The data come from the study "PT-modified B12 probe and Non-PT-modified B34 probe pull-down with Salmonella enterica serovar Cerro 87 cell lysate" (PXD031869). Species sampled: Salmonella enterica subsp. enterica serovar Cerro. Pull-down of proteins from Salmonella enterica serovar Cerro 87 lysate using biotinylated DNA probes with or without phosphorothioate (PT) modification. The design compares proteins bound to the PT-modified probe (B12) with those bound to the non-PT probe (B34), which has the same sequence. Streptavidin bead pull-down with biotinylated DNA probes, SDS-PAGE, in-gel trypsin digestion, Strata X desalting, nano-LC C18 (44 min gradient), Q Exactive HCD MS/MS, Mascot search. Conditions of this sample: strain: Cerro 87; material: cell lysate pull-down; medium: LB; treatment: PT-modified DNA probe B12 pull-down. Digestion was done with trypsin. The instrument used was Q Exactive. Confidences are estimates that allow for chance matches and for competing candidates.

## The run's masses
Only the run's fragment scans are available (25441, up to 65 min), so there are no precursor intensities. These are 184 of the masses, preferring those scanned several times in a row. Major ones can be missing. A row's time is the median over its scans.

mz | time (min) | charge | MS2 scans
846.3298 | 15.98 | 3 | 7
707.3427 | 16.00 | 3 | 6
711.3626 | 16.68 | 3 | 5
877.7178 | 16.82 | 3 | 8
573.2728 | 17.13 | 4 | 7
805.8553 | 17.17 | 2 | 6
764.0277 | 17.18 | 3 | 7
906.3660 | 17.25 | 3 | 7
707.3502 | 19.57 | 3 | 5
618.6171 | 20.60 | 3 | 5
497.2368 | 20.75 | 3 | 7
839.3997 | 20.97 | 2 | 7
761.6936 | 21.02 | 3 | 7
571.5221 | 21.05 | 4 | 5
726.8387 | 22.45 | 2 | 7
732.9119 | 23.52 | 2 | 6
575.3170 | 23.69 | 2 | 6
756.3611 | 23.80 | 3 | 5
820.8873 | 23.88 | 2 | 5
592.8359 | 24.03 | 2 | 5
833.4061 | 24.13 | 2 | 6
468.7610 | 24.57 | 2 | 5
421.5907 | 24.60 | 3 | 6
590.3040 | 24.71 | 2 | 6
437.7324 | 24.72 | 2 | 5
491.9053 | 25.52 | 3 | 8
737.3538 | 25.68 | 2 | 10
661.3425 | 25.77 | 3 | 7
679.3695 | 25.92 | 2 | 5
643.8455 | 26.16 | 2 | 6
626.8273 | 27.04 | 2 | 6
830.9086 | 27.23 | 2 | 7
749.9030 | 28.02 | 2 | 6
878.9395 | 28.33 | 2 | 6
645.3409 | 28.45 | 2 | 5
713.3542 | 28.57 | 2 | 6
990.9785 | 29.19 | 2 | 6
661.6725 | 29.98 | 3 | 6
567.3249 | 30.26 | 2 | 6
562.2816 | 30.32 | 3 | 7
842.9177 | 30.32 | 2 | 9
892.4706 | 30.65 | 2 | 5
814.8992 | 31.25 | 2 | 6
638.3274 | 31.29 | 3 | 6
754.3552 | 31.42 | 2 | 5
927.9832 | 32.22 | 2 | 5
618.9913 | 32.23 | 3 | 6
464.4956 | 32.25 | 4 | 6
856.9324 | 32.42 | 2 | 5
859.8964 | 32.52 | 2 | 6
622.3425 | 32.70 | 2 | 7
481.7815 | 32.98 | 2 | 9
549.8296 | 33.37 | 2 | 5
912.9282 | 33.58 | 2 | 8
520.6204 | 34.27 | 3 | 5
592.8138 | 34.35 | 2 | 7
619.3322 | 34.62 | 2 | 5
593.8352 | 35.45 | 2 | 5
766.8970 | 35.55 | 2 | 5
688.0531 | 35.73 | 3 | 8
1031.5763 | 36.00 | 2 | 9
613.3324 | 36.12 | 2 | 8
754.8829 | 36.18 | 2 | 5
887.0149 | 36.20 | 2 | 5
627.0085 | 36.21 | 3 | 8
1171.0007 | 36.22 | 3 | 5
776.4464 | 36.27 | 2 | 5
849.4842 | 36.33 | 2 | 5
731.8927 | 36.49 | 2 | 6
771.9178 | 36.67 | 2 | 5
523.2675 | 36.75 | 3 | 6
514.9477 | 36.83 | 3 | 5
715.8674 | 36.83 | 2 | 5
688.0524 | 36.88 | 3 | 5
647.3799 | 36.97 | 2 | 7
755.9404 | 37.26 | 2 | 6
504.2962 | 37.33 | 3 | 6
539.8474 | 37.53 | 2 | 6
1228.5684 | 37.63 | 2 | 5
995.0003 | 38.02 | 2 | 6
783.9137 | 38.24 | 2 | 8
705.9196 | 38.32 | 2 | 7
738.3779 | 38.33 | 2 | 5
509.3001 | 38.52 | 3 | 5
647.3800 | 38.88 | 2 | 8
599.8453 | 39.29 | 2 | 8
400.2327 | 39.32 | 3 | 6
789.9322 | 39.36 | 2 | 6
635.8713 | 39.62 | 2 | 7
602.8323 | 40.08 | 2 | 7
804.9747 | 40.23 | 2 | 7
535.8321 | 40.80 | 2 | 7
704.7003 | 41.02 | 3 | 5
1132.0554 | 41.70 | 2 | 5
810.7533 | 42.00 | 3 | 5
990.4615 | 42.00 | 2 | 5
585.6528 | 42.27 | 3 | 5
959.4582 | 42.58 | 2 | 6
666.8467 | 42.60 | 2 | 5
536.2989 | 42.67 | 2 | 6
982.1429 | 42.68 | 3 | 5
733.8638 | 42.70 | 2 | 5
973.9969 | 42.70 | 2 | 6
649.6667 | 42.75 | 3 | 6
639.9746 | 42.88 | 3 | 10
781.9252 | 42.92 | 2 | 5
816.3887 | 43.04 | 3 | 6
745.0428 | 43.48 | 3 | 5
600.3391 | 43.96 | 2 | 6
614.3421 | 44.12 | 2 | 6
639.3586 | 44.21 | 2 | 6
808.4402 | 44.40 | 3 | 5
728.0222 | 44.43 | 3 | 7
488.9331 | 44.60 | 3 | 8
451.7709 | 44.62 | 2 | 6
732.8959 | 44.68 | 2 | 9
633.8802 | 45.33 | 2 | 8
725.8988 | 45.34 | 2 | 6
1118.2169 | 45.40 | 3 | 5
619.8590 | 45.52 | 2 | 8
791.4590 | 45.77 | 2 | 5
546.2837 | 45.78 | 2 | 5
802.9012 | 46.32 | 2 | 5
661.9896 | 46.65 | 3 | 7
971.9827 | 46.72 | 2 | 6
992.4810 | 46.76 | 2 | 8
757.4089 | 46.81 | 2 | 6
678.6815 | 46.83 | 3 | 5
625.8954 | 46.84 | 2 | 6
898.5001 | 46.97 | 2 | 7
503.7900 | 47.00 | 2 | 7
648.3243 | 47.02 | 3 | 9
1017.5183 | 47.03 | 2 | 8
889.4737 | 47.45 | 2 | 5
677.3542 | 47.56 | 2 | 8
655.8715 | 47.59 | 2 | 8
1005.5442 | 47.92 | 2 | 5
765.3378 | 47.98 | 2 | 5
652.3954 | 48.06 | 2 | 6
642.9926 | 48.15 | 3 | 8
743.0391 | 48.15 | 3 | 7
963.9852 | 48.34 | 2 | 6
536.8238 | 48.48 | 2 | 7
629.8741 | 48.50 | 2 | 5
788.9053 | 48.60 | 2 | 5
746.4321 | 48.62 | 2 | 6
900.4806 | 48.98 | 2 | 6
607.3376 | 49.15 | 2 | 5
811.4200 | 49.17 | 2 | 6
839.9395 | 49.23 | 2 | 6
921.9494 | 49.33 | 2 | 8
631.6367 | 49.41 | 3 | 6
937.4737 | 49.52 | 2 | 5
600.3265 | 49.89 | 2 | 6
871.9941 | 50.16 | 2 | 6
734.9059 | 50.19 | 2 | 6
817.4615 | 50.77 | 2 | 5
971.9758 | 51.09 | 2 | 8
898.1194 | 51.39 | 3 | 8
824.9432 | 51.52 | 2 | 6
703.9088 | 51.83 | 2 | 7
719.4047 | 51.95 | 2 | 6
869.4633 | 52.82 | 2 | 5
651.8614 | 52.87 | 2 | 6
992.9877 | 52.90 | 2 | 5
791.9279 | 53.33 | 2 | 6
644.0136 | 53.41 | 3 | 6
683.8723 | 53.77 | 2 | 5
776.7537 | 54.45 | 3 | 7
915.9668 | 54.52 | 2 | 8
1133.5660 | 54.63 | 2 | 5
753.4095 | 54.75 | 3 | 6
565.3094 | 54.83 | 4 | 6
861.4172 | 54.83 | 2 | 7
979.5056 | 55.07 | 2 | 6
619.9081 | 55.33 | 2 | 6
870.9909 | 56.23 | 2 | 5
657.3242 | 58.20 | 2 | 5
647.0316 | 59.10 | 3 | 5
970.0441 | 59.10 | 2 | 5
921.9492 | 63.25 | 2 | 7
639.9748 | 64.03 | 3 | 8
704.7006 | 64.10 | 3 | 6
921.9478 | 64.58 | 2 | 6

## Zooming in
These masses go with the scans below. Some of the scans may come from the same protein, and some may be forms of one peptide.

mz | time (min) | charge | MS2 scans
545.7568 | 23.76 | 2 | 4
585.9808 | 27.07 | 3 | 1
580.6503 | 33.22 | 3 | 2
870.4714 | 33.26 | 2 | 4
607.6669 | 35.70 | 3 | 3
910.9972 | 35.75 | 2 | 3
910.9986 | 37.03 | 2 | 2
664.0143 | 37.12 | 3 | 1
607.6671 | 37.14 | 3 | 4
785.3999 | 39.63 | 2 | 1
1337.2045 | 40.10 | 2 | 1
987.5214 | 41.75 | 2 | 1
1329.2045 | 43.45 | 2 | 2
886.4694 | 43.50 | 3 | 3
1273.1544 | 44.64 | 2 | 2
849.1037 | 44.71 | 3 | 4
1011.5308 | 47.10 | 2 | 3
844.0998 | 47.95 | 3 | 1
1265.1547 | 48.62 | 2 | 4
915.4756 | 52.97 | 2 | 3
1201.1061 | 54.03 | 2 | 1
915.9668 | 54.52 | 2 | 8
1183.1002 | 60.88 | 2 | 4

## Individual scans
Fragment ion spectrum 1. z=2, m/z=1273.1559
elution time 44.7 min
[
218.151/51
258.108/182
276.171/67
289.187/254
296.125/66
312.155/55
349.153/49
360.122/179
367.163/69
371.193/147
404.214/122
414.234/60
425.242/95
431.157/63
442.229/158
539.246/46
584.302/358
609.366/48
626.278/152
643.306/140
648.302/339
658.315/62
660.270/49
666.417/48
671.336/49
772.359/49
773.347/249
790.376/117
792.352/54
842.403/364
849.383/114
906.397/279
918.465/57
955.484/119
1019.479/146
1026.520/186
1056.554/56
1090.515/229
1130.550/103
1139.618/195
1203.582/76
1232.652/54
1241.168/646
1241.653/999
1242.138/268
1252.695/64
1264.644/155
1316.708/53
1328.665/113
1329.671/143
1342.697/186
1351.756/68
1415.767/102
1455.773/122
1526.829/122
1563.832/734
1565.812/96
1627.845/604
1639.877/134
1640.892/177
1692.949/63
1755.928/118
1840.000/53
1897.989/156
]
Assignments: 218.151 y2+; 289.187 y3+; 404.214 y4+; 648.302 y6+; 792.352 y8+; 849.383 y9+; 906.397 y10+; 1019.479 y11+; 1090.515 y12+; 1203.582 y13+; 1316.708 y14+; 1415.767 y15+; 1627.845 y17+; 1755.928 y18+; 258.108 b3+; 371.193 b4+; 442.229 b5+; 643.306 b7+; 790.376 b8+; 918.465 b9+; 1130.550 b11+; 1342.697 b13+; 1455.773 b14+; 1526.829 b15+; 1639.877 b16+; 1897.989 b20+; 584.302 y6-CH4SO+; 671.336 y7-CH4SO+; 842.403 y10-CH4SO+; 955.484 y11-CH4SO+; 1026.520 y12-CH4SO+; 1252.695 y14-CH4SO+; 1351.756 y15-CH4SO+; 1563.832 y17-CH4SO+; 539.246 b6-NH3+; 626.278 b7-NH3+; 772.359 b8-H2O+; 773.347 b8-NH3+; 414.234 a5+; 1264.644 p-NH3++; 276.171 internal-FK; 312.155 internal-PDV; 349.153 internal-NSF; 360.122 internal-PM(ox)D; 425.242 internal-PDVI; 431.157 internal-PM(ox)DA; 1640.892 b16+ isotope
Peptide call: GAELANSFKPDVIIALGGGSPM(ox)DAAK
Certainty: 0.99
Protein: Aldehyde-alcohol dehydrogenase (adhE, A0A2T9QFM1)

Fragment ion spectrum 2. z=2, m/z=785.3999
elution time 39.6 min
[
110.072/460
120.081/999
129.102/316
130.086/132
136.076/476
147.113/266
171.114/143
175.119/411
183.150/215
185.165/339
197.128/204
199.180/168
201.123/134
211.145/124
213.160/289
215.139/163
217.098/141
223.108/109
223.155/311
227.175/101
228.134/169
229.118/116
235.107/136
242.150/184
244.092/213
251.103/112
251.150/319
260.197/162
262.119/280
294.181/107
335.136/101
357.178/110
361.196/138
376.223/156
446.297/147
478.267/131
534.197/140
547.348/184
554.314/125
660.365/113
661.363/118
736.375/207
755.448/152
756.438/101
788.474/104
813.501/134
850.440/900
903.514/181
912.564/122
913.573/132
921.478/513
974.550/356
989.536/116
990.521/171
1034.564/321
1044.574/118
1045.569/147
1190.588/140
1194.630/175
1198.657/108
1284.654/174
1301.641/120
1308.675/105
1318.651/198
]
Assignments: 147.113 y1+; 260.197 y2+; 446.297 y4+; 547.348 y5+; 903.514 y8+; 974.550 y9+; 1194.630 y11+; 1308.675 y12+; 262.119 b2+; 129.102 y1-H2O+; 130.086 y1-NH3+; 335.136 internal-NGY; 357.178 internal-DQI; 120.081 imm F; 136.076 imm Y
Peptide call: FNNGYADQITSVLK
Certainty: 0.99
Protein: Aldehyde-alcohol dehydrogenase (adhE, A0A2T9QFM1)

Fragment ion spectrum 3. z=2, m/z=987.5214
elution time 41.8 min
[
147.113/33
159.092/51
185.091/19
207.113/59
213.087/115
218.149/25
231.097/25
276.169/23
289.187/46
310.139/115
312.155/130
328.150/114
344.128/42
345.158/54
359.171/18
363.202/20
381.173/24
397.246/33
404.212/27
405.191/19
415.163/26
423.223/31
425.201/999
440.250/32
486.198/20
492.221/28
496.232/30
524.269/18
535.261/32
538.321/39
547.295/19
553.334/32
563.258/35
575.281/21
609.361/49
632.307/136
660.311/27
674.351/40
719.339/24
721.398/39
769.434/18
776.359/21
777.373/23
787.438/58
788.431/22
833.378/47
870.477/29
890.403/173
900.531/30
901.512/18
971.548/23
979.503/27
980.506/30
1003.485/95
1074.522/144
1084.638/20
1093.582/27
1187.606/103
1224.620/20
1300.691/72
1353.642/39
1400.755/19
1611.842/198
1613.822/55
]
Relative to scan 1, this peptide measures about 571.27 Da lighter. Shared peaks include scan 1's y2+, y3+ and y4+. Shifted by that mass: scan 1's y13+ to 632.307 (y6+ here).
Assignments: 147.113 y1+; 218.149 y2+; 289.187 y3+; 404.212 y4+; 632.307 y6+; 719.339 y7+; 776.359 y8+; 833.378 y9+; 890.403 y10+; 1003.485 y11+; 1074.522 y12+; 1187.606 y13+; 1300.691 y14+; 1611.842 y17+; 870.477 y18++; 363.202 b3+; 575.281 b5+; 674.351 b6+; 787.438 b7+; 971.548 b9+; 1084.638 b10+; 207.113 a2+; 312.155 internal-PDV; 344.128 internal-PMD; 415.163 internal-PMDA; 440.250 internal-KPDV; 486.198 internal-PMDAA; 538.321 internal-PDVII; 609.361 internal-PDVIIA
Peptide call: SFKPDVIIALGGGSPMDAAK
Certainty: 0.99
Protein: Aldehyde-alcohol dehydrogenase (adhE, A0A2T9QFM1)

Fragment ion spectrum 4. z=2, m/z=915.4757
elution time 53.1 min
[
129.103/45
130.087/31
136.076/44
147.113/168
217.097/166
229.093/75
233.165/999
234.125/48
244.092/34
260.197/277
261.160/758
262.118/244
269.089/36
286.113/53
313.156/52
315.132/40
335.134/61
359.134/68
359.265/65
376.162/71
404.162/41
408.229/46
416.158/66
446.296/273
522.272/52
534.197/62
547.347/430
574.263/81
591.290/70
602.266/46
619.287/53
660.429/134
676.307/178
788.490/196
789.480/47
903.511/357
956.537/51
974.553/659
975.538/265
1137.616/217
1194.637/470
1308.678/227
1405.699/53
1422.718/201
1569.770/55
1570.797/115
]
Compared with scan 2, this peptide measures about 260.15 Da heavier. The peaks in common include scan 2's y1+, y2+, y4+, y5+, y8+, y9+, y11+ and y12+. Moved by the same mass: that scan's b2+ to 522.272 (b4+ here).
Assignments: 147.113 y1+; 260.197 y2+; 359.265 y3+; 446.296 y4+; 547.347 y5+; 660.429 y6+; 788.490 y7+; 903.511 y8+; 974.553 y9+; 1137.616 y10+; 1194.637 y11+; 1308.678 y12+; 1422.718 y13+; 1569.770 y14+; 261.160 b2+; 408.229 b3+; 522.272 b4+; 129.103 y1-H2O+; 130.087 y1-NH3+; 956.537 y9-H2O+; 1405.699 y13-NH3+; 619.287 b5-NH3+; 676.307 b6-NH3+; 233.165 a2+; 229.093 internal-NN; 234.125 internal-FN-CO; 244.092 internal-DQ; 262.118 internal-FN; 286.113 internal-NNG; 315.132 internal-ADQ; 335.134 internal-NGY; 376.162 internal-FNN; 136.076 imm Y
Peptide call: FLFNNGYADQITSVLK
Certainty: 0.99
Protein: Aldehyde-alcohol dehydrogenase (adhE, A0A2T9QFM1)

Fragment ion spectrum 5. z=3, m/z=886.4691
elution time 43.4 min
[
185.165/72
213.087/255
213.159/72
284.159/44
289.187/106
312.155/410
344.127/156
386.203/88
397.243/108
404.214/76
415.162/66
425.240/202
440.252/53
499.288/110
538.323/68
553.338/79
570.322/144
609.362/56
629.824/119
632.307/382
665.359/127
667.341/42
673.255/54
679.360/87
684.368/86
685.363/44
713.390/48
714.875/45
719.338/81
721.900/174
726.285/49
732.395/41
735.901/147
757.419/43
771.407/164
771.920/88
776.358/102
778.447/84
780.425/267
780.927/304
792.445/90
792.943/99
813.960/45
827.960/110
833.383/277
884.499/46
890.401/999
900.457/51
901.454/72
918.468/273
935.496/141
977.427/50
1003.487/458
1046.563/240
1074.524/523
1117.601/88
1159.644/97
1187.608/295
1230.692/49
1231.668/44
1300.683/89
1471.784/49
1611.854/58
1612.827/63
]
Compared with scan 3, this peptide measures about 683.36 Da heavier. Shared peaks include scan 3's y8+, y9+, y10+, y11+, y12+, y13+, y14+ and y17+. Shifted by that mass: that scan's b3+ to 1046.563 (b10+ here).
Assignments: 289.187 y3+; 404.214 y4+; 632.307 y6+; 719.338 y7+; 776.358 y8+; 833.383 y9+; 890.401 y10+; 1003.487 y11+; 1074.524 y12+; 1187.608 y13+; 1300.683 y14+; 1611.854 y17+; 386.203 b4+; 499.288 b5+; 570.322 b6+; 684.368 b7+; 771.407 b8+; 918.468 b9+; 1046.563 b10+; 629.824 b12++; 679.360 b13++; 735.901 b14++; 792.445 b15++; 827.960 b16++; 884.499 b17++; 935.496 y19-NH3++; 667.341 b7-NH3+; 900.457 b9-H2O+; 185.165 internal-VI-CO; 213.087 internal-PD; 213.159 internal-VI; 312.155 internal-PDV; 344.127 internal-PMD; 415.162 internal-PMDA; 425.240 internal-PDVI; 440.252 internal-KPDV; 538.323 internal-PDVII; 609.362 internal-PDVIIA; 792.943 b15++ isotope
Peptide call: KGAELANSFKPDVIIALGGGSPMDAAK
Certainty: 0.99
Protein: Aldehyde-alcohol dehydrogenase (adhE, A0A2T9QFM1)

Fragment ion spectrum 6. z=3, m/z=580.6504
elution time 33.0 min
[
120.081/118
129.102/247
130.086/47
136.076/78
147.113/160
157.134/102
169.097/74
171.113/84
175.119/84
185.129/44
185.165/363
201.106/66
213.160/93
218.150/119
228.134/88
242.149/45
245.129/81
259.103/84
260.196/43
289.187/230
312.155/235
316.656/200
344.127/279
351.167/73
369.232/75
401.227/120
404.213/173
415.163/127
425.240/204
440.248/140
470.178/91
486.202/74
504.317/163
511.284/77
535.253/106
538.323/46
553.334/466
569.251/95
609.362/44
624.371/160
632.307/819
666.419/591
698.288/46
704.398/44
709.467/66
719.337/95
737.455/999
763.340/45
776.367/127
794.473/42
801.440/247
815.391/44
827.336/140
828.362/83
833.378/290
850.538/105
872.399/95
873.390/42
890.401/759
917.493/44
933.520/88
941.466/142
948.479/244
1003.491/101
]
Against scan 3, this peptide measures about 234.10 Da lighter. The peaks in common include that scan's y3+, y4+, y6+, y7+, y8+, y9+, y10+ and y11+. Shifted by that mass: scan 3's b6+ to 440.248 (b4+ here), b7+ to 553.334 (b5+ here), b9+ to 737.455 (b7+ here), b10+ to 850.538 (b8+ here).
Assignments: 147.113 y1+; 218.150 y2+; 289.187 y3+; 404.213 y4+; 535.253 y5+; 632.307 y6+; 316.656 y6++; 719.337 y7+; 776.367 y8+; 833.378 y9+; 890.401 y10+; 1003.491 y11+; 440.248 b4+; 553.334 b5+; 666.419 b6+; 737.455 b7+; 369.232 b7++; 850.538 b8+; 129.102 y1-H2O+; 130.086 y1-NH3+; 351.167 y7-H2O++; 872.399 y10-H2O+; 157.134 internal-IA-CO; 171.113 internal-LG; 185.129 internal-IA; 185.165 internal-VI-CO; 213.160 internal-VI; 228.134 internal-LGG; 242.149 internal-ALG; 259.103 internal-GGGS; 312.155 internal-PDV; 344.127 internal-PMD; 415.163 internal-PMDA; 425.240 internal-PDVI; 486.202 internal-PMDAA; 538.323 internal-PDVII; 609.362 internal-PDVIIA
Peptide call: KPDVIIALGGGSPMDAAK
Certainty: 0.99
Protein: Aldehyde-alcohol dehydrogenase (adhE, A0A2T9QFM1)

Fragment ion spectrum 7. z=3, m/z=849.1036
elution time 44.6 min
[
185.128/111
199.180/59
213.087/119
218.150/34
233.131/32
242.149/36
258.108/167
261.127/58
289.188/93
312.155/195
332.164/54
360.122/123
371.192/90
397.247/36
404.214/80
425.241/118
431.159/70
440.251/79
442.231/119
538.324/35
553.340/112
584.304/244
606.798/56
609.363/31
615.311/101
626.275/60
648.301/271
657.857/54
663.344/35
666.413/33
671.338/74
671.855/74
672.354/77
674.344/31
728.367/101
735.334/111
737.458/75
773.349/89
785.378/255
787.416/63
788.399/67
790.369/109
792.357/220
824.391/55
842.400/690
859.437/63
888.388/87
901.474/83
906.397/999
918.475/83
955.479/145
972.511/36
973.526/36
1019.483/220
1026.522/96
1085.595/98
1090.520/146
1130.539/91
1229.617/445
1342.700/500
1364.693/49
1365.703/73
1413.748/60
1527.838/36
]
Same neutral mass as scan 1, in a different charge state and at about the same time. The peaks in common include that scan's y2+, y3+, y4+, y6+, y8+, y10+, y11+ and y12+.
Assignments: 218.150 y2+; 289.188 y3+; 404.214 y4+; 648.301 y6+; 735.334 y7+; 792.357 y8+; 906.397 y10+; 1019.483 y11+; 1090.520 y12+; 258.108 b3+; 371.192 b4+; 442.231 b5+; 790.369 b8+; 918.475 b9+; 1130.539 b11+; 1229.617 b12+; 615.311 b12++; 1342.700 b13+; 671.855 b13++; 584.304 y6-CH4SO+; 671.338 y7-CH4SO+; 785.378 y9-CH4SO+; 842.400 y10-CH4SO+; 888.388 y10-H2O+; 955.479 y11-CH4SO+; 1026.522 y12-CH4SO+; 626.275 b7-NH3+; 773.349 b8-NH3+; 606.798 b12-NH3++; 663.344 b13-NH3++; 185.128 internal-LA; 213.087 internal-PD; 242.149 internal-ALG; 312.155 internal-PDV; 360.122 internal-PM(ox)D; 425.241 internal-PDVI; 431.159 internal-PM(ox)DA; 440.251 internal-KPDV; 538.324 internal-PDVII; 609.363 internal-PDVIIA; 672.354 b13++ isotope
Peptide call: GAELANSFKPDVIIALGGGSPM(ox)DAAK
Certainty: 0.99
Protein: Aldehyde-alcohol dehydrogenase (adhE, A0A2T9QFM1)

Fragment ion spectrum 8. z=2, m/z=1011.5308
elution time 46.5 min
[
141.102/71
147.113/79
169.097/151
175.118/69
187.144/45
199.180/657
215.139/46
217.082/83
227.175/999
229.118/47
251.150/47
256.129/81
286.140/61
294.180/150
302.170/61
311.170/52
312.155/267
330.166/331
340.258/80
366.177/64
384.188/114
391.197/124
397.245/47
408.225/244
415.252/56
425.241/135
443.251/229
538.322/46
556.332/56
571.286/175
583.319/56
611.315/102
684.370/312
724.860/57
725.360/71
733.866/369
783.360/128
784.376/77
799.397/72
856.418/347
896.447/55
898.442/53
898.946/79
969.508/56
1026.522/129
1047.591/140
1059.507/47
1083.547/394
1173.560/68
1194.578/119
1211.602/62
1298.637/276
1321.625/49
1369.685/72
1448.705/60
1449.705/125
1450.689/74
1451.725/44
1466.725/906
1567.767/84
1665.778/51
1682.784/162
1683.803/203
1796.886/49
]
Assignments: 147.113 y1+; 294.180 y2+; 408.225 y3+; 571.286 y4+; 684.370 y5+; 799.397 y6+; 856.418 y7+; 969.508 y8+; 1026.522 y9+; 1083.547 y10+; 1211.602 y11+; 1298.637 y12+; 1369.685 y13+; 1466.725 y14+; 733.866 y14++; 1567.767 y15+; 1682.784 y16+; 898.442 y17++; 227.175 b2+; 340.258 b3+; 556.332 b5+; 391.197 y3-NH3+; 1194.578 y11-NH3+; 1448.705 y14-H2O+; 1449.705 y14-NH3+; 724.860 y14-H2O++; 725.360 y14-NH3++; 1665.778 y16-NH3+; 538.322 b5-H2O+; 199.180 a2+; 141.102 internal-PA-CO; 169.097 internal-PA; 217.082 internal-N(deam)T; 229.118 internal-IN(deam); 256.129 internal-PAS; 286.140 internal-IGD; 312.155 internal-IN(deam)T-H2O; 330.166 internal-IN(deam)T; 384.188 internal-PASQ; 443.251 internal-LIN(deam)T; 898.946 y17++ isotope
Peptide call: ILIN(deam)TPASQGGIGDLYNFK
Certainty: 0.99
Protein: Aldehyde-alcohol dehydrogenase (adhE, A0A2T9QFM1)

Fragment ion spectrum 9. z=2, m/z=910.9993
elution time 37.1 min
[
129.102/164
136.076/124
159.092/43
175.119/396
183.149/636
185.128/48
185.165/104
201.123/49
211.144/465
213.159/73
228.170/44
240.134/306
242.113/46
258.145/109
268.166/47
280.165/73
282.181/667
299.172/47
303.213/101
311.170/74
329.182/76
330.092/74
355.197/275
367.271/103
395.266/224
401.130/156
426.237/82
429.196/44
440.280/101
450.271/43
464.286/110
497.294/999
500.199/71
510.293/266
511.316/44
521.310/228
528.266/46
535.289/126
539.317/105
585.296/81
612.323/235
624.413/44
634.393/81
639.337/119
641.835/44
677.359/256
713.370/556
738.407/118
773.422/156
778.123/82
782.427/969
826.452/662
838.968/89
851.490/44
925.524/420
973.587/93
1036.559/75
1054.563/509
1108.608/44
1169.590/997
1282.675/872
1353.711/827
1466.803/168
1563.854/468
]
Assignments: 175.119 y1+; 303.213 y2+; 497.294 y4+; 612.323 y5+; 713.370 y6+; 826.452 y7+; 925.524 y8+; 1054.563 y9+; 1169.590 y10+; 585.296 y10++; 1282.675 y11+; 641.835 y11++; 1353.711 y12+; 677.359 y12++; 1466.803 y13+; 1563.854 y14+; 782.427 y14++; 838.968 y15++; 258.145 b3+; 355.197 b4+; 539.317 b6+; 1036.559 y9-H2O+; 773.422 y14-H2O++; 240.134 b3-H2O+; 450.271 b5-H2O+; 521.310 b6-H2O+; 634.393 b7-H2O+; 183.149 internal-LP-CO; 185.128 internal-IA; 185.165 internal-VI-CO; 201.123 internal-SL; 211.144 internal-LP; 213.159 internal-VI; 282.181 internal-PIA; 395.266 internal-LPIA; 429.196 internal-ALDE; 510.293 internal-PIALD; 639.337 internal-PIALDE
Peptide call: GSLPIALDEVITDGHKR
Certainty: 0.99
Protein: Aldehyde-alcohol dehydrogenase (adhE, A0A2T9QFM1)

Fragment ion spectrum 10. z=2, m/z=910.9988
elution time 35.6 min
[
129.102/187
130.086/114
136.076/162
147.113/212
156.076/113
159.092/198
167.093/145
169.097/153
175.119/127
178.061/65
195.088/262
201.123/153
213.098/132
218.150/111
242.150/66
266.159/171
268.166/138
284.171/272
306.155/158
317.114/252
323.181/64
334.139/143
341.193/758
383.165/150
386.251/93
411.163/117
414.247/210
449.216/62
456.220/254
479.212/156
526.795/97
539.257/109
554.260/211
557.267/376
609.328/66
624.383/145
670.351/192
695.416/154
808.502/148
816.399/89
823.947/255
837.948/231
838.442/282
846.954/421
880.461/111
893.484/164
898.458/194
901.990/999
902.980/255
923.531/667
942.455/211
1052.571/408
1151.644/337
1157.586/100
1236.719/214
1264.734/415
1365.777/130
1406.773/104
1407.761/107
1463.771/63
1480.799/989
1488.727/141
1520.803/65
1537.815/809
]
Assignments: 147.113 y1+; 284.171 y2+; 341.193 y3+; 456.220 y4+; 557.267 y5+; 670.351 y6+; 898.458 y8+; 1407.761 y13+; 414.247 b4+; 624.383 b6+; 695.416 b7+; 808.502 b8+; 923.531 b9+; 1052.571 b10+; 526.795 b10++; 1151.644 b11+; 1264.734 b12+; 1365.777 b13+; 1480.799 b14+; 1537.815 b15+; 837.948 b16++; 129.102 y1-H2O+; 130.086 y1-NH3+; 266.159 y2-H2O+; 323.181 y3-H2O+; 539.257 y5-H2O+; 880.461 y8-H2O+; 823.947 y16-H2O++; 1463.771 b14-NH3+; 386.251 a4+; 901.990 p-H2O++; 167.093 internal-GH-CO; 195.088 internal-GH; 201.123 internal-SL; 411.163 internal-TDGH; 838.442 b16++ isotope
Peptide call: RGSLPIALDEVITDGHK
Certainty: 0.99
Protein: Aldehyde-alcohol dehydrogenase (adhE, A0A2T9QFM1)

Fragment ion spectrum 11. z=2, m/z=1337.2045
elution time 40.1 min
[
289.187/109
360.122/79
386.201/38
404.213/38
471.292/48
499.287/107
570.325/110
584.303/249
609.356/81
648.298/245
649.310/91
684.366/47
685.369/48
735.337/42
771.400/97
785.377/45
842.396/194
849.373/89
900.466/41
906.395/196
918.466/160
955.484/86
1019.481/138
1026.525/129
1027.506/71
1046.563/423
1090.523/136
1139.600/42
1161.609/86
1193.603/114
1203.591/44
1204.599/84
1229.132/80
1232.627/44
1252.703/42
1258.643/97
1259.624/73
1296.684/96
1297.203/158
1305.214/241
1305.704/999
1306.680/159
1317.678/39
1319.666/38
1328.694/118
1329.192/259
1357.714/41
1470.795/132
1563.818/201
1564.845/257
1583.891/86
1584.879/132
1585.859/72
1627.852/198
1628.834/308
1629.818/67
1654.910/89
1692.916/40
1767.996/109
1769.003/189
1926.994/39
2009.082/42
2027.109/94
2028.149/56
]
Relative to scan 5, the neutral mass is about 16.01 Da heavier. Shared peaks include scan 5's b5+, b6+, b7+, b8+, b9+, b10+, y3+ and y4+. Shifted by that mass: scan 5's y7+ to 735.337, y9+ to 849.373, y10+ to 906.395, y11+ to 1019.481, y12+ to 1090.523.
Assignments: 289.187 y3+; 404.213 y4+; 648.298 y6+; 735.337 y7+; 849.373 y9+; 906.395 y10+; 1019.481 y11+; 1090.523 y12+; 1203.591 y13+; 1627.852 y17+; 386.201 b4+; 499.287 b5+; 570.325 b6+; 684.366 b7+; 771.400 b8+; 918.466 b9+; 1046.563 b10+; 1258.643 b12+; 1357.714 b13+; 1470.795 b14+; 1583.891 b15+; 1654.910 b16+; 1767.996 b17+; 584.303 y6-CH4SO+; 785.377 y9-CH4SO+; 842.396 y10-CH4SO+; 955.484 y11-CH4SO+; 1026.525 y12-CH4SO+; 1139.600 y13-CH4SO+; 900.466 b9-H2O+; 2009.082 b21-NH3+; 471.292 a5+; 1328.694 p-NH3++; 360.122 internal-PM(ox)D; 609.356 internal-PDVIIA; 1329.192 p-NH3++ isotope; 1769.003 b17+ isotope
Peptide call: KGAELANSFKPDVIIALGGGSPM(ox)DAAK
Certainty: 0.99
Protein: Aldehyde-alcohol dehydrogenase (adhE, A0A2T9QFM1)

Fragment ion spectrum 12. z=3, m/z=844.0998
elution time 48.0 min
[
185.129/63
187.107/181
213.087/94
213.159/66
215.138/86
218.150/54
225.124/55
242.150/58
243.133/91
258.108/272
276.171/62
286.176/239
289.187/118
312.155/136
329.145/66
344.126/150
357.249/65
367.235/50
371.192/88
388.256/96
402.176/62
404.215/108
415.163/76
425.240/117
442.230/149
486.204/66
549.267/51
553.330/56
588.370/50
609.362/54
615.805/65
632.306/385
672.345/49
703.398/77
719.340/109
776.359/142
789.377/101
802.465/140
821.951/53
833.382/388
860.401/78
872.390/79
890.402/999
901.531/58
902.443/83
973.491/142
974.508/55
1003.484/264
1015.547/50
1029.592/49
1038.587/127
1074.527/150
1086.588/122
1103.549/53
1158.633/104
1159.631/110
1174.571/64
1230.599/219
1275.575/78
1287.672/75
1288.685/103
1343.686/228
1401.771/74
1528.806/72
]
Compared with scan 7, the neutral mass is about 15.01 Da lighter. The peaks in common include scan 7's b3+, b4+, b5+, y2+, y3+ and y4+.
Assignments: 218.150 y2+; 289.187 y3+; 404.215 y4+; 632.306 y6+; 719.340 y7+; 776.359 y8+; 833.382 y9+; 890.402 y10+; 1003.484 y11+; 1074.527 y12+; 258.108 b3+; 371.192 b4+; 442.230 b5+; 1230.599 b12+; 615.805 b12++; 1343.686 b13+; 672.345 b13++; 872.390 y10-H2O+; 185.129 internal-LA; 213.087 internal-PD; 213.159 internal-VI; 215.138 internal-EL-CO; 225.124 internal-EL-H2O; 242.150 internal-ALG; 243.133 internal-EL; 276.171 internal-FK; 312.155 internal-PDV; 344.126 internal-PMD; 415.163 internal-PMDA; 425.240 internal-PDVI; 486.204 internal-PMDAA; 609.362 internal-PDVIIA
Peptide call: GAELAN(deam)SFKPDVIIALGGGSPMDAAK
Certainty: 0.85
Protein: Aldehyde-alcohol dehydrogenase (adhE, A0A2T9QFM1)

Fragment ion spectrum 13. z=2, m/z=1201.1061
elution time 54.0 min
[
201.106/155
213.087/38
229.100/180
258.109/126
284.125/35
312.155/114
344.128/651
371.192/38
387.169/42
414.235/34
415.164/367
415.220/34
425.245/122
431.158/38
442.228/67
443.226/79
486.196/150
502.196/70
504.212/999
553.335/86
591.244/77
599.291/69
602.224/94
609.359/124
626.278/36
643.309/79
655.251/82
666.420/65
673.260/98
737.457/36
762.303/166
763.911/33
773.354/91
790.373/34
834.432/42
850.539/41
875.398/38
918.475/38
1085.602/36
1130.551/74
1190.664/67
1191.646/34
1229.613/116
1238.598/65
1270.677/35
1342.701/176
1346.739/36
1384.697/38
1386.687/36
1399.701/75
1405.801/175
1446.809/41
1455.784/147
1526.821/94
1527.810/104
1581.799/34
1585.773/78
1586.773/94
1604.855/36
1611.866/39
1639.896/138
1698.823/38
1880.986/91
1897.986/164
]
Compared with scan 12, the neutral mass is about 129.08 Da lighter. Shared peaks include that scan's b3+, b4+ and b5+.
Assignments: 504.212 y5+; 591.244 y6+; 762.303 y9+; 875.398 y10+; 1386.687 y15+; 1611.866 y17+; 258.109 b3+; 371.192 b4+; 442.228 b5+; 643.309 b7+; 790.373 b8+; 918.475 b9+; 1130.551 b11+; 1229.613 b12+; 1342.701 b13+; 1455.784 b14+; 1526.821 b15+; 763.911 b15++; 1639.896 b16+; 1897.986 b20+; 486.196 y5-H2O+; 626.278 b7-NH3+; 773.354 b8-NH3+; 1880.986 b20-NH3+; 414.235 a5+; 201.106 internal-PM-CO; 213.087 internal-PD; 229.100 internal-PM; 312.155 internal-PDV; 344.128 internal-PMD; 415.164 internal-PMDA; 431.158 internal-SPMD; 609.359 internal-PDVIIA
Peptide call: GAELANSFKPDVIIALGGGSPMDAA
Certainty: 0.99
Protein: Aldehyde-alcohol dehydrogenase (adhE, A0A2T9QFM1)

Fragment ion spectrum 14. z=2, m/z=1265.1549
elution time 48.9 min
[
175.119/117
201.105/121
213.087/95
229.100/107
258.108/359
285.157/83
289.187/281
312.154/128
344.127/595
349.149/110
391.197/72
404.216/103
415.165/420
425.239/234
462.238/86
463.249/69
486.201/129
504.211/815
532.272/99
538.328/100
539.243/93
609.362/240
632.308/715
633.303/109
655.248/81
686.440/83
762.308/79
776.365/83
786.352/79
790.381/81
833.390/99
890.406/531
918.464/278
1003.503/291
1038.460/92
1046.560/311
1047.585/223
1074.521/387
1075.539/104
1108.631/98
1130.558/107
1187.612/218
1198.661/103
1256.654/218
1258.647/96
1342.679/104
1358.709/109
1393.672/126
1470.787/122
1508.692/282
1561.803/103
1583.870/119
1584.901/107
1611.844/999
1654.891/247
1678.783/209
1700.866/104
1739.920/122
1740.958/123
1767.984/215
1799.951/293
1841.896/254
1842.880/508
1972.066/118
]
Relative to scan 12, the neutral mass is about 0.98 Da lighter. Shared peaks include that scan's y3+, y4+, y6+, y8+, y9+, y10+, y11+ and y12+. Moved by the same mass: scan 12's b13+ to 1342.679.
Assignments: 289.187 y3+; 404.216 y4+; 632.308 y6+; 776.365 y8+; 833.390 y9+; 890.406 y10+; 1003.503 y11+; 1074.521 y12+; 1187.612 y13+; 1611.844 y17+; 1739.920 y18+; 258.108 b3+; 790.381 b8+; 918.464 b9+; 1130.558 b11+; 1342.679 b13+; 539.243 b6-NH3+; 1256.654 p-NH3++; 285.157 internal-LGGG; 312.154 internal-PDV; 344.127 internal-PMD; 349.149 internal-NSF; 415.165 internal-PMDA; 425.239 internal-PDVI; 486.201 internal-PMDAA; 538.328 internal-PDVII; 609.362 internal-PDVIIA
Peptide call: GAELANSFKPDVIIALGGGSPMDAAK
Certainty: 0.99
Protein: Aldehyde-alcohol dehydrogenase (adhE, A0A2T9QFM1)

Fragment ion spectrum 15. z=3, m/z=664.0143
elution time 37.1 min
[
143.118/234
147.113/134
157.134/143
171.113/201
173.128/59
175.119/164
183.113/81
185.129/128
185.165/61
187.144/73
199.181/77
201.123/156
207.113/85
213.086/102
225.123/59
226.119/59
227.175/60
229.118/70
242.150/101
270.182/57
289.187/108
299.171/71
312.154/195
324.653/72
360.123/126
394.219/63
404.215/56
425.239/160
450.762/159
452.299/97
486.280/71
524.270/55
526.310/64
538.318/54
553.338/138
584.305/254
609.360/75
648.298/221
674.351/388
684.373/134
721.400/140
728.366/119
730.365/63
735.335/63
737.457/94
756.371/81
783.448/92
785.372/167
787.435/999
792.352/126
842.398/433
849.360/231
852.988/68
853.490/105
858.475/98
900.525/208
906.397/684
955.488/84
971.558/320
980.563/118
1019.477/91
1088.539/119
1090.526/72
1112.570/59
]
Compared with scan 3, this peptide measures about 15.99 Da heavier. Recurring here: scan 3's b6+, b7+, b9+, y1+, y3+ and y4+. Shifted by that mass: that scan's y6+ to 648.298, y7+ to 735.335, y8+ to 792.352, y9+ to 849.360, y10+ to 906.397.
Assignments: 147.113 y1+; 289.187 y3+; 404.215 y4+; 648.298 y6+; 324.653 y6++; 735.335 y7+; 792.352 y8+; 849.360 y9+; 906.397 y10+; 1019.477 y11+; 1090.526 y12+; 674.351 b6+; 787.435 b7+; 394.219 b7++; 900.525 b8+; 450.762 b8++; 971.558 b9+; 486.280 b9++; 201.123 y2-NH3+; 584.305 y6-CH4SO+; 842.398 y10-CH4SO+; 955.488 y11-CH4SO+; 207.113 a2+; 143.118 internal-LG-CO; 157.134 internal-IA-CO; 171.113 internal-LG; 185.129 internal-IA; 199.181 internal-II-CO; 213.086 internal-PD; 227.175 internal-II; 242.150 internal-ALG; 299.171 internal-ALGG; 312.154 internal-PDV; 360.123 internal-PM(ox)D; 425.239 internal-PDVI; 609.360 internal-PDVIIA
Peptide call: SFKPDVIIALGGGSPM(ox)DAAK
Certainty: 0.98
Protein: Aldehyde-alcohol dehydrogenase (adhE, A0A2T9QFM1)

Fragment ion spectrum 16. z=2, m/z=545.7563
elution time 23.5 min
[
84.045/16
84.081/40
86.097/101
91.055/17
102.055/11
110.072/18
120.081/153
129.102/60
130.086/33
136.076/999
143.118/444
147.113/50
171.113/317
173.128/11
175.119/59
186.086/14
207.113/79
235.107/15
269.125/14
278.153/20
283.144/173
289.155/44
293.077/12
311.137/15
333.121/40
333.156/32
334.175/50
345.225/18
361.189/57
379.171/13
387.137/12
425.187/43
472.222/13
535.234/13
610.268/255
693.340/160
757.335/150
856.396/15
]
Assignments: 147.113 y1+; 278.153 y2+; 425.187 y3+; 610.268 y5+; 757.335 y6+; 379.171 y6++; 171.113 b2+; 334.175 b3+; 129.102 y1-H2O+; 130.086 y1-NH3+; 361.189 y3-CH4SO+; 535.234 y4-H2O+; 693.340 y6-CH4SO+; 856.396 y7-CH4SO+; 143.118 a2+; 186.086 internal-GQ; 207.113 internal-AY-CO; 235.107 internal-AY; 283.144 internal-YF-CO; 311.137 internal-YF; 333.121 internal-GQM(ox); 333.156 internal-FGQ; 84.045 imm Q-NH3; 84.081 imm K-NH3; 120.081 imm F; 136.076 imm Y
Peptide call: VAYFGQM(ox)MK
Certainty: 0.95
Alternatives: VAYFGQMM(ox)K (0.05)
Localization is not certain.
Protein: Aldehyde-alcohol dehydrogenase (adhE, A0A2T9QFM1)

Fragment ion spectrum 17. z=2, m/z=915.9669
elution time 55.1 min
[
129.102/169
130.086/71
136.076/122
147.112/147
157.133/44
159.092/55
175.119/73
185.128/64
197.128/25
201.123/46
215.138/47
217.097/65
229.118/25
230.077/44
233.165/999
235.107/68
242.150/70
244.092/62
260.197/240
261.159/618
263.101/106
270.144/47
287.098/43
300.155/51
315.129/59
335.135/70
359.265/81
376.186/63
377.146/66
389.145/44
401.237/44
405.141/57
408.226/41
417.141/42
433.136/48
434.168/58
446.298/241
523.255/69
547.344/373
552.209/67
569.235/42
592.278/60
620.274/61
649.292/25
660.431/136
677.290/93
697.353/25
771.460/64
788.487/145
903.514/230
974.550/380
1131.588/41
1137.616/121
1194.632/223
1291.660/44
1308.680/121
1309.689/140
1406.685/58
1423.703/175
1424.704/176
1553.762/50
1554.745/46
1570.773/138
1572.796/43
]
Against scan 4, this peptide measures about 0.98 Da heavier. Recurring here: that scan's y5+, y6+, y7+, y8+, y9+, y10+, y11+ and y12+. Moved by the same mass: scan 4's b4+ to 523.255, y13+ to 1423.703, y14+ to 1570.773.
Assignments: 147.112 y1+; 260.197 y2+; 359.265 y3+; 446.298 y4+; 547.344 y5+; 660.431 y6+; 788.487 y7+; 903.514 y8+; 974.550 y9+; 1137.616 y10+; 1194.632 y11+; 1308.680 y12+; 1423.703 y13+; 1570.773 y14+; 261.159 b2+; 408.226 b3+; 523.255 b4+; 129.102 y1-H2O+; 130.086 y1-NH3+; 771.460 y7-NH3+; 1291.660 y12-NH3+; 1406.685 y13-NH3+; 620.274 b5-NH3+; 677.290 b6-NH3+; 233.165 a2+; 197.128 internal-IT-H2O; 215.138 internal-IT; 230.077 internal-N(deam)N; 235.107 internal-YA; 242.150 internal-QI; 244.092 internal-DQ; 263.101 internal-FN(deam); 287.098 internal-N(deam)NG; 315.129 internal-ADQ; 335.135 internal-NGY; 376.186 internal-LFN(deam); 377.146 internal-FN(deam)N; 401.237 internal-ITSV; 434.168 internal-FN(deam)NG; 136.076 imm Y; 1309.689 y12+ isotope; 1424.704 y13+ isotope
Peptide call: FLFN(deam)NGYADQITSVLK
Certainty: 0.99
Protein: Aldehyde-alcohol dehydrogenase (adhE, A0A2T9QFM1)

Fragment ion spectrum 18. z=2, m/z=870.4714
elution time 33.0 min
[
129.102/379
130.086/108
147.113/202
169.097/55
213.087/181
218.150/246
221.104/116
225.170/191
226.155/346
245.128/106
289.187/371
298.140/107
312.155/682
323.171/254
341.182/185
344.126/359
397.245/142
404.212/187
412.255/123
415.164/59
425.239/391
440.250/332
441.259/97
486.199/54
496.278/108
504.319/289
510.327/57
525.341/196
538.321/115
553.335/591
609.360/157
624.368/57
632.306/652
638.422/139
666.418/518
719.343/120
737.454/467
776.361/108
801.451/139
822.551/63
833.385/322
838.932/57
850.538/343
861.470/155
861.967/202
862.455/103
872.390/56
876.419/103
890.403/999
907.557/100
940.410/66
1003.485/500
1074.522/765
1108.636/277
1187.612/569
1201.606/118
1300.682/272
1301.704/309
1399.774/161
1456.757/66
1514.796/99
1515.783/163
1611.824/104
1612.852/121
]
The same neutral mass as scan 6, at another charge and at about the same time. The peaks in common include that scan's y3+, y4+, y6+, y7+, y8+, y9+, y10+ and y11+.
Assignments: 147.113 y1+; 218.150 y2+; 289.187 y3+; 404.212 y4+; 632.306 y6+; 719.343 y7+; 776.361 y8+; 833.385 y9+; 890.403 y10+; 1003.485 y11+; 1074.522 y12+; 1187.612 y13+; 1300.682 y14+; 1399.774 y15+; 1514.796 y16+; 1611.824 y17+; 226.155 b2+; 341.182 b3+; 440.250 b4+; 553.335 b5+; 666.418 b6+; 737.454 b7+; 850.538 b8+; 907.557 b9+; 1108.636 b12+; 129.102 y1-H2O+; 130.086 y1-NH3+; 872.390 y10-H2O+; 323.171 b3-H2O+; 412.255 a4+; 525.341 a5+; 638.422 a6+; 861.470 p-H2O++; 861.967 p-NH3++; 213.087 internal-PD; 312.155 internal-PDV; 344.126 internal-PMD; 415.164 internal-PMDA; 425.239 internal-PDVI; 486.199 internal-PMDAA; 538.321 internal-PDVII; 609.360 internal-PDVIIA
Peptide call: KPDVIIALGGGSPMDAAK
Certainty: 0.99
Protein: Aldehyde-alcohol dehydrogenase (adhE, A0A2T9QFM1)

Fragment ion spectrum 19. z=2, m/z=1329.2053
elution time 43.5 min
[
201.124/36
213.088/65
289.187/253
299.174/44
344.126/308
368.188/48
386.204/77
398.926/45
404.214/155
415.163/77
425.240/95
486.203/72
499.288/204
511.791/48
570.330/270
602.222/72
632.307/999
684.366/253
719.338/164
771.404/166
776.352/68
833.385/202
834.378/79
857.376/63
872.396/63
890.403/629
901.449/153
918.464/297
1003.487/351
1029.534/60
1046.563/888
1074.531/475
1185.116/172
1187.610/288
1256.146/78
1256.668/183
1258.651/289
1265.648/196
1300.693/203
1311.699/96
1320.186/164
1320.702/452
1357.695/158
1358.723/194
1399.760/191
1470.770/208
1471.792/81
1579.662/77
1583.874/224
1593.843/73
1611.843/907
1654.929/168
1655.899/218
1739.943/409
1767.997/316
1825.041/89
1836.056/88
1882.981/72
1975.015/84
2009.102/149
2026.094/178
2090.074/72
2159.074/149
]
Same neutral mass as scan 5, at another charge and at about the same time. Recurring here: scan 5's y8+, y9+, y10+, y11+, y12+, y13+, y14+ and y17+.
Assignments: 289.187 y3+; 404.214 y4+; 632.307 y6+; 719.338 y7+; 776.352 y8+; 833.385 y9+; 890.403 y10+; 1003.487 y11+; 1074.531 y12+; 1187.610 y13+; 1300.693 y14+; 1399.760 y15+; 1611.843 y17+; 1739.943 y18+; 386.204 b4+; 499.288 b5+; 570.330 b6+; 684.366 b7+; 771.404 b8+; 918.464 b9+; 1046.563 b10+; 1258.651 b12+; 1357.695 b13+; 1583.874 b15+; 1654.929 b16+; 1767.997 b17+; 1825.041 b18+; 2026.094 b21+; 1185.116 b24++; 1256.146 b26++; 201.124 y2-NH3+; 872.396 y10-H2O+; 1593.843 y17-H2O+; 368.188 b4-H2O+; 901.449 b9-NH3+; 1029.534 b10-NH3+; 1320.186 p-H2O++; 1320.702 p-NH3++; 213.088 internal-PD; 299.174 internal-LAN; 344.126 internal-PMD; 415.163 internal-PMDA; 425.240 internal-PDVI; 486.203 internal-PMDAA
Peptide call: KGAELANSFKPDVIIALGGGSPMDAAK
Certainty: 0.99
Protein: Aldehyde-alcohol dehydrogenase (adhE, A0A2T9QFM1)

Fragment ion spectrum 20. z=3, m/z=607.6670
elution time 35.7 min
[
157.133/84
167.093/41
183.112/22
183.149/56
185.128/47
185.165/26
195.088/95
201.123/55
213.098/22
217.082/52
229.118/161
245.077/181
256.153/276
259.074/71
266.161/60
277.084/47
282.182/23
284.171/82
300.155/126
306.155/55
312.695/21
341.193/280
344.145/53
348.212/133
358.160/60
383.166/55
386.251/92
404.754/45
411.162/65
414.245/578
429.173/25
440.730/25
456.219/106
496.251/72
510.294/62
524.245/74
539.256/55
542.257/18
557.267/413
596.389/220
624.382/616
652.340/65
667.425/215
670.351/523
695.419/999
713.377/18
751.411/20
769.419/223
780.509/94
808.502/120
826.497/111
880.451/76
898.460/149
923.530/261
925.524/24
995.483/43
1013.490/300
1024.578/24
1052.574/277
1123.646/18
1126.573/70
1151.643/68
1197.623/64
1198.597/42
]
Same neutral mass as scan 10, in a different charge state and at about the same time. Recurring here: that scan's b10+, b11+, y2+, y3+, y4+, y5+, y6+ and y8+.
Assignments: 284.171 y2+; 341.193 y3+; 456.219 y4+; 557.267 y5+; 670.351 y6+; 769.419 y7+; 898.460 y8+; 1013.490 y9+; 1126.573 y10+; 414.245 b4+; 256.153 b5++; 624.382 b6+; 312.695 b6++; 695.419 b7+; 348.212 b7++; 808.502 b8+; 404.754 b8++; 923.530 b9+; 1052.574 b10+; 1151.643 b11+; 266.161 y2-H2O+; 539.256 y5-H2O+; 652.340 y6-H2O+; 751.411 y7-H2O+; 880.451 y8-H2O+; 440.730 y8-H2O++; 995.483 y9-H2O+; 386.251 a4+; 596.389 a6+; 667.425 a7+; 780.509 a8+; 1024.578 a10+; 1123.646 a11+; 157.133 internal-IA-CO; 167.093 internal-GH-CO; 183.112 internal-SL-H2O; 185.128 internal-IA; 195.088 internal-GH; 201.123 internal-SL; 217.082 internal-TD; 229.118 internal-LD; 245.077 internal-DE; 282.182 internal-PIA; 300.155 internal-ALD; 344.145 internal-DEV; 358.160 internal-LDE; 411.162 internal-TDGH; 510.294 internal-PIALD
Peptide call: RGSLPIALDEVITDGHK
Certainty: 0.99
Protein: Aldehyde-alcohol dehydrogenase (adhE, A0A2T9QFM1)

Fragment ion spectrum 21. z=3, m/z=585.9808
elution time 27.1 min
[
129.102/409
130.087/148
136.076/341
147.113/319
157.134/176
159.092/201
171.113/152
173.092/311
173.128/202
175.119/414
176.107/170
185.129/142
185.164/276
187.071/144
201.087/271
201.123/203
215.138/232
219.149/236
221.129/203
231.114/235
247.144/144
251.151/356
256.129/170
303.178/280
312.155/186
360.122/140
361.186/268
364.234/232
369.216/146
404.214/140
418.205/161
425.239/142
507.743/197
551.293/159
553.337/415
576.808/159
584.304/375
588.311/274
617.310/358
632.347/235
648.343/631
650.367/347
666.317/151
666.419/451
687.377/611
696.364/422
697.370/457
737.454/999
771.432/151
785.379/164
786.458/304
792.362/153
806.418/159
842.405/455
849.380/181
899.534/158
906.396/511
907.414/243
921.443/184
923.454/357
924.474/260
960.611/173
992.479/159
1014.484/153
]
Relative to scan 6, this peptide measures about 15.99 Da heavier. Shared peaks include scan 6's b5+, b6+, b7+, y1+ and y4+. Shifted by that mass: scan 6's y8+ to 792.362, y9+ to 849.380, y10+ to 906.396.
Assignments: 147.113 y1+; 404.214 y4+; 792.362 y8+; 849.380 y9+; 906.396 y10+; 553.337 b5+; 666.419 b6+; 737.454 b7+; 129.102 y1-H2O+; 130.087 y1-NH3+; 201.123 y2-NH3+; 584.304 y6-CH4SO+; 785.379 y9-CH4SO+; 842.405 y10-CH4SO+; 312.155 internal-PDV; 360.122 internal-PM(ox)D; 425.239 internal-PDVI
Peptide call: KPDVIIALGGGSPM(ox)DAAK
Certainty: 0.90
Protein: Aldehyde-alcohol dehydrogenase (adhE, A0A2T9QFM1)

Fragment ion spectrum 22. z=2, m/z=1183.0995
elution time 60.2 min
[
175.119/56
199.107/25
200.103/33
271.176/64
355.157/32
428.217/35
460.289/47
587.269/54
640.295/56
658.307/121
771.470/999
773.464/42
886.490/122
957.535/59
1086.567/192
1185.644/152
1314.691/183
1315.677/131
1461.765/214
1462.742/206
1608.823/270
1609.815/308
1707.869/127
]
Assignments: 175.119 y1+; 460.289 y4+; 771.470 y7+; 886.490 y8+; 957.535 y9+; 1086.567 y10+; 1185.644 y11+; 1314.691 y12+; 1461.765 y13+; 1608.823 y14+; 1707.869 y15+; 200.103 b3+; 428.217 b5+; 658.307 b7+; 640.295 b7-H2O+; 199.107 internal-PT; 1609.815 y14+ isotope
Peptide call: AAGVETEVFFEVEADPTLSVVR
Certainty: 0.99
Protein: Aldehyde-alcohol dehydrogenase (adhE, A0A2T9QFM1)

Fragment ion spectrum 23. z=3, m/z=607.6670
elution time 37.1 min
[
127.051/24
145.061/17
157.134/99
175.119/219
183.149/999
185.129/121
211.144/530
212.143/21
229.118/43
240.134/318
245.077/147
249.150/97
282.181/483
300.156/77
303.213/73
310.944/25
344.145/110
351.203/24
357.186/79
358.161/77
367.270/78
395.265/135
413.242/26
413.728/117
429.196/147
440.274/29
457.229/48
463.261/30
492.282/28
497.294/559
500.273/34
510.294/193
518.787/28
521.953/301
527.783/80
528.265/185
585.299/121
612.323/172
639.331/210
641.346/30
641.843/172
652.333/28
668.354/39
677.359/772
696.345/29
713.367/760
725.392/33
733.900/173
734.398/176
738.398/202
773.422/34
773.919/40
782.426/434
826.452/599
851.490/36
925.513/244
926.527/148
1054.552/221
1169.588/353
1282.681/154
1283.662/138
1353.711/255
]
The same neutral mass as scan 9, in a different charge state and at about the same time. Shared peaks include scan 9's y8+, y10+, y10++, y11+, y11++, y12+, y12++ and y14++.
Assignments: 175.119 y1+; 303.213 y2+; 440.274 y3+; 497.294 y4+; 249.150 y4++; 612.323 y5+; 713.367 y6+; 357.186 y6++; 826.452 y7+; 413.728 y7++; 925.513 y8+; 463.261 y8++; 527.783 y9++; 1169.588 y10+; 585.299 y10++; 1282.681 y11+; 641.843 y11++; 1353.711 y12+; 677.359 y12++; 733.900 y13++; 782.426 y14++; 521.953 y14+++; 145.061 b2+; 696.345 y6-NH3+; 668.354 y12-H2O++; 725.392 y13-NH3++; 773.422 y14-H2O++; 773.919 y14-NH3++; 127.051 b2-H2O+; 240.134 b3-H2O+; 157.134 internal-IA-CO; 183.149 internal-LP-CO; 185.129 internal-IA; 211.144 internal-LP; 229.118 internal-LD; 245.077 internal-DE; 282.181 internal-PIA; 300.156 internal-ALD; 344.145 internal-DEV; 358.161 internal-LDE; 395.265 internal-LPIA; 429.196 internal-ALDE; 457.229 internal-LDEV; 510.294 internal-PIALD; 639.331 internal-PIALDE; 734.398 y13++ isotope
Peptide call: GSLPIALDEVITDGHKR
Certainty: 0.99
Protein: Aldehyde-alcohol dehydrogenase (adhE, A0A2T9QFM1)

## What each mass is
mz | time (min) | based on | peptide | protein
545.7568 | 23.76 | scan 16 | VAYFGQM(ox)MK (site uncertain) | adhE
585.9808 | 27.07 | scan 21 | KPDVIIALGGGSPM(ox)DAAK | adhE
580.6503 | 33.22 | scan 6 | KPDVIIALGGGSPMDAAK | adhE
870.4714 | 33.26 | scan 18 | KPDVIIALGGGSPMDAAK | adhE
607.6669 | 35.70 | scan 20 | RGSLPIALDEVITDGHK | adhE
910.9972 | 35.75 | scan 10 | RGSLPIALDEVITDGHK | adhE
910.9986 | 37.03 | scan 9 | GSLPIALDEVITDGHKR | adhE
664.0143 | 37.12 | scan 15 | SFKPDVIIALGGGSPM(ox)DAAK | adhE
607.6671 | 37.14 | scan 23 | GSLPIALDEVITDGHKR | adhE
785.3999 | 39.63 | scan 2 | FNNGYADQITSVLK | adhE
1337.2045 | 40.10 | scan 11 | KGAELANSFKPDVIIALGGGSPM(ox)DAAK | adhE
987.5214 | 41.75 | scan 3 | SFKPDVIIALGGGSPMDAAK | adhE
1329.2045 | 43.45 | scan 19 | KGAELANSFKPDVIIALGGGSPMDAAK | adhE
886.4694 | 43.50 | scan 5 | KGAELANSFKPDVIIALGGGSPMDAAK | adhE
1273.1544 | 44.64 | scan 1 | GAELANSFKPDVIIALGGGSPM(ox)DAAK | adhE
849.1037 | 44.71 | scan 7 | GAELANSFKPDVIIALGGGSPM(ox)DAAK | adhE
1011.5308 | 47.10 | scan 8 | ILIN(deam)TPASQGGIGDLYNFK | adhE
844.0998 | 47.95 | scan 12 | GAELAN(deam)SFKPDVIIALGGGSPMDAAK | adhE
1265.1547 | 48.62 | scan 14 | GAELANSFKPDVIIALGGGSPMDAAK | adhE
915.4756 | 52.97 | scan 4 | FLFNNGYADQITSVLK | adhE
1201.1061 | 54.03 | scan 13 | GAELANSFKPDVIIALGGGSPMDAA | adhE
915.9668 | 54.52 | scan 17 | FLFN(deam)NGYADQITSVLK | adhE
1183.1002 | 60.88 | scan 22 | AAGVETEVFFEVEADPTLSVVR | adhE

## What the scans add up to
- Scans 1, 2, 3, 4, 5, 6, 7, 8, 9, 10, 11, 12, 13, 14, 15, 16, 17, 18, 19, 20, 21, 22 and 23: 12 peptides of Aldehyde-alcohol dehydrogenase (adhE, A0A2T9QFM1). These scans cover residues 382-390, 394-412, 464-481 and 489-553 of its 892 residues.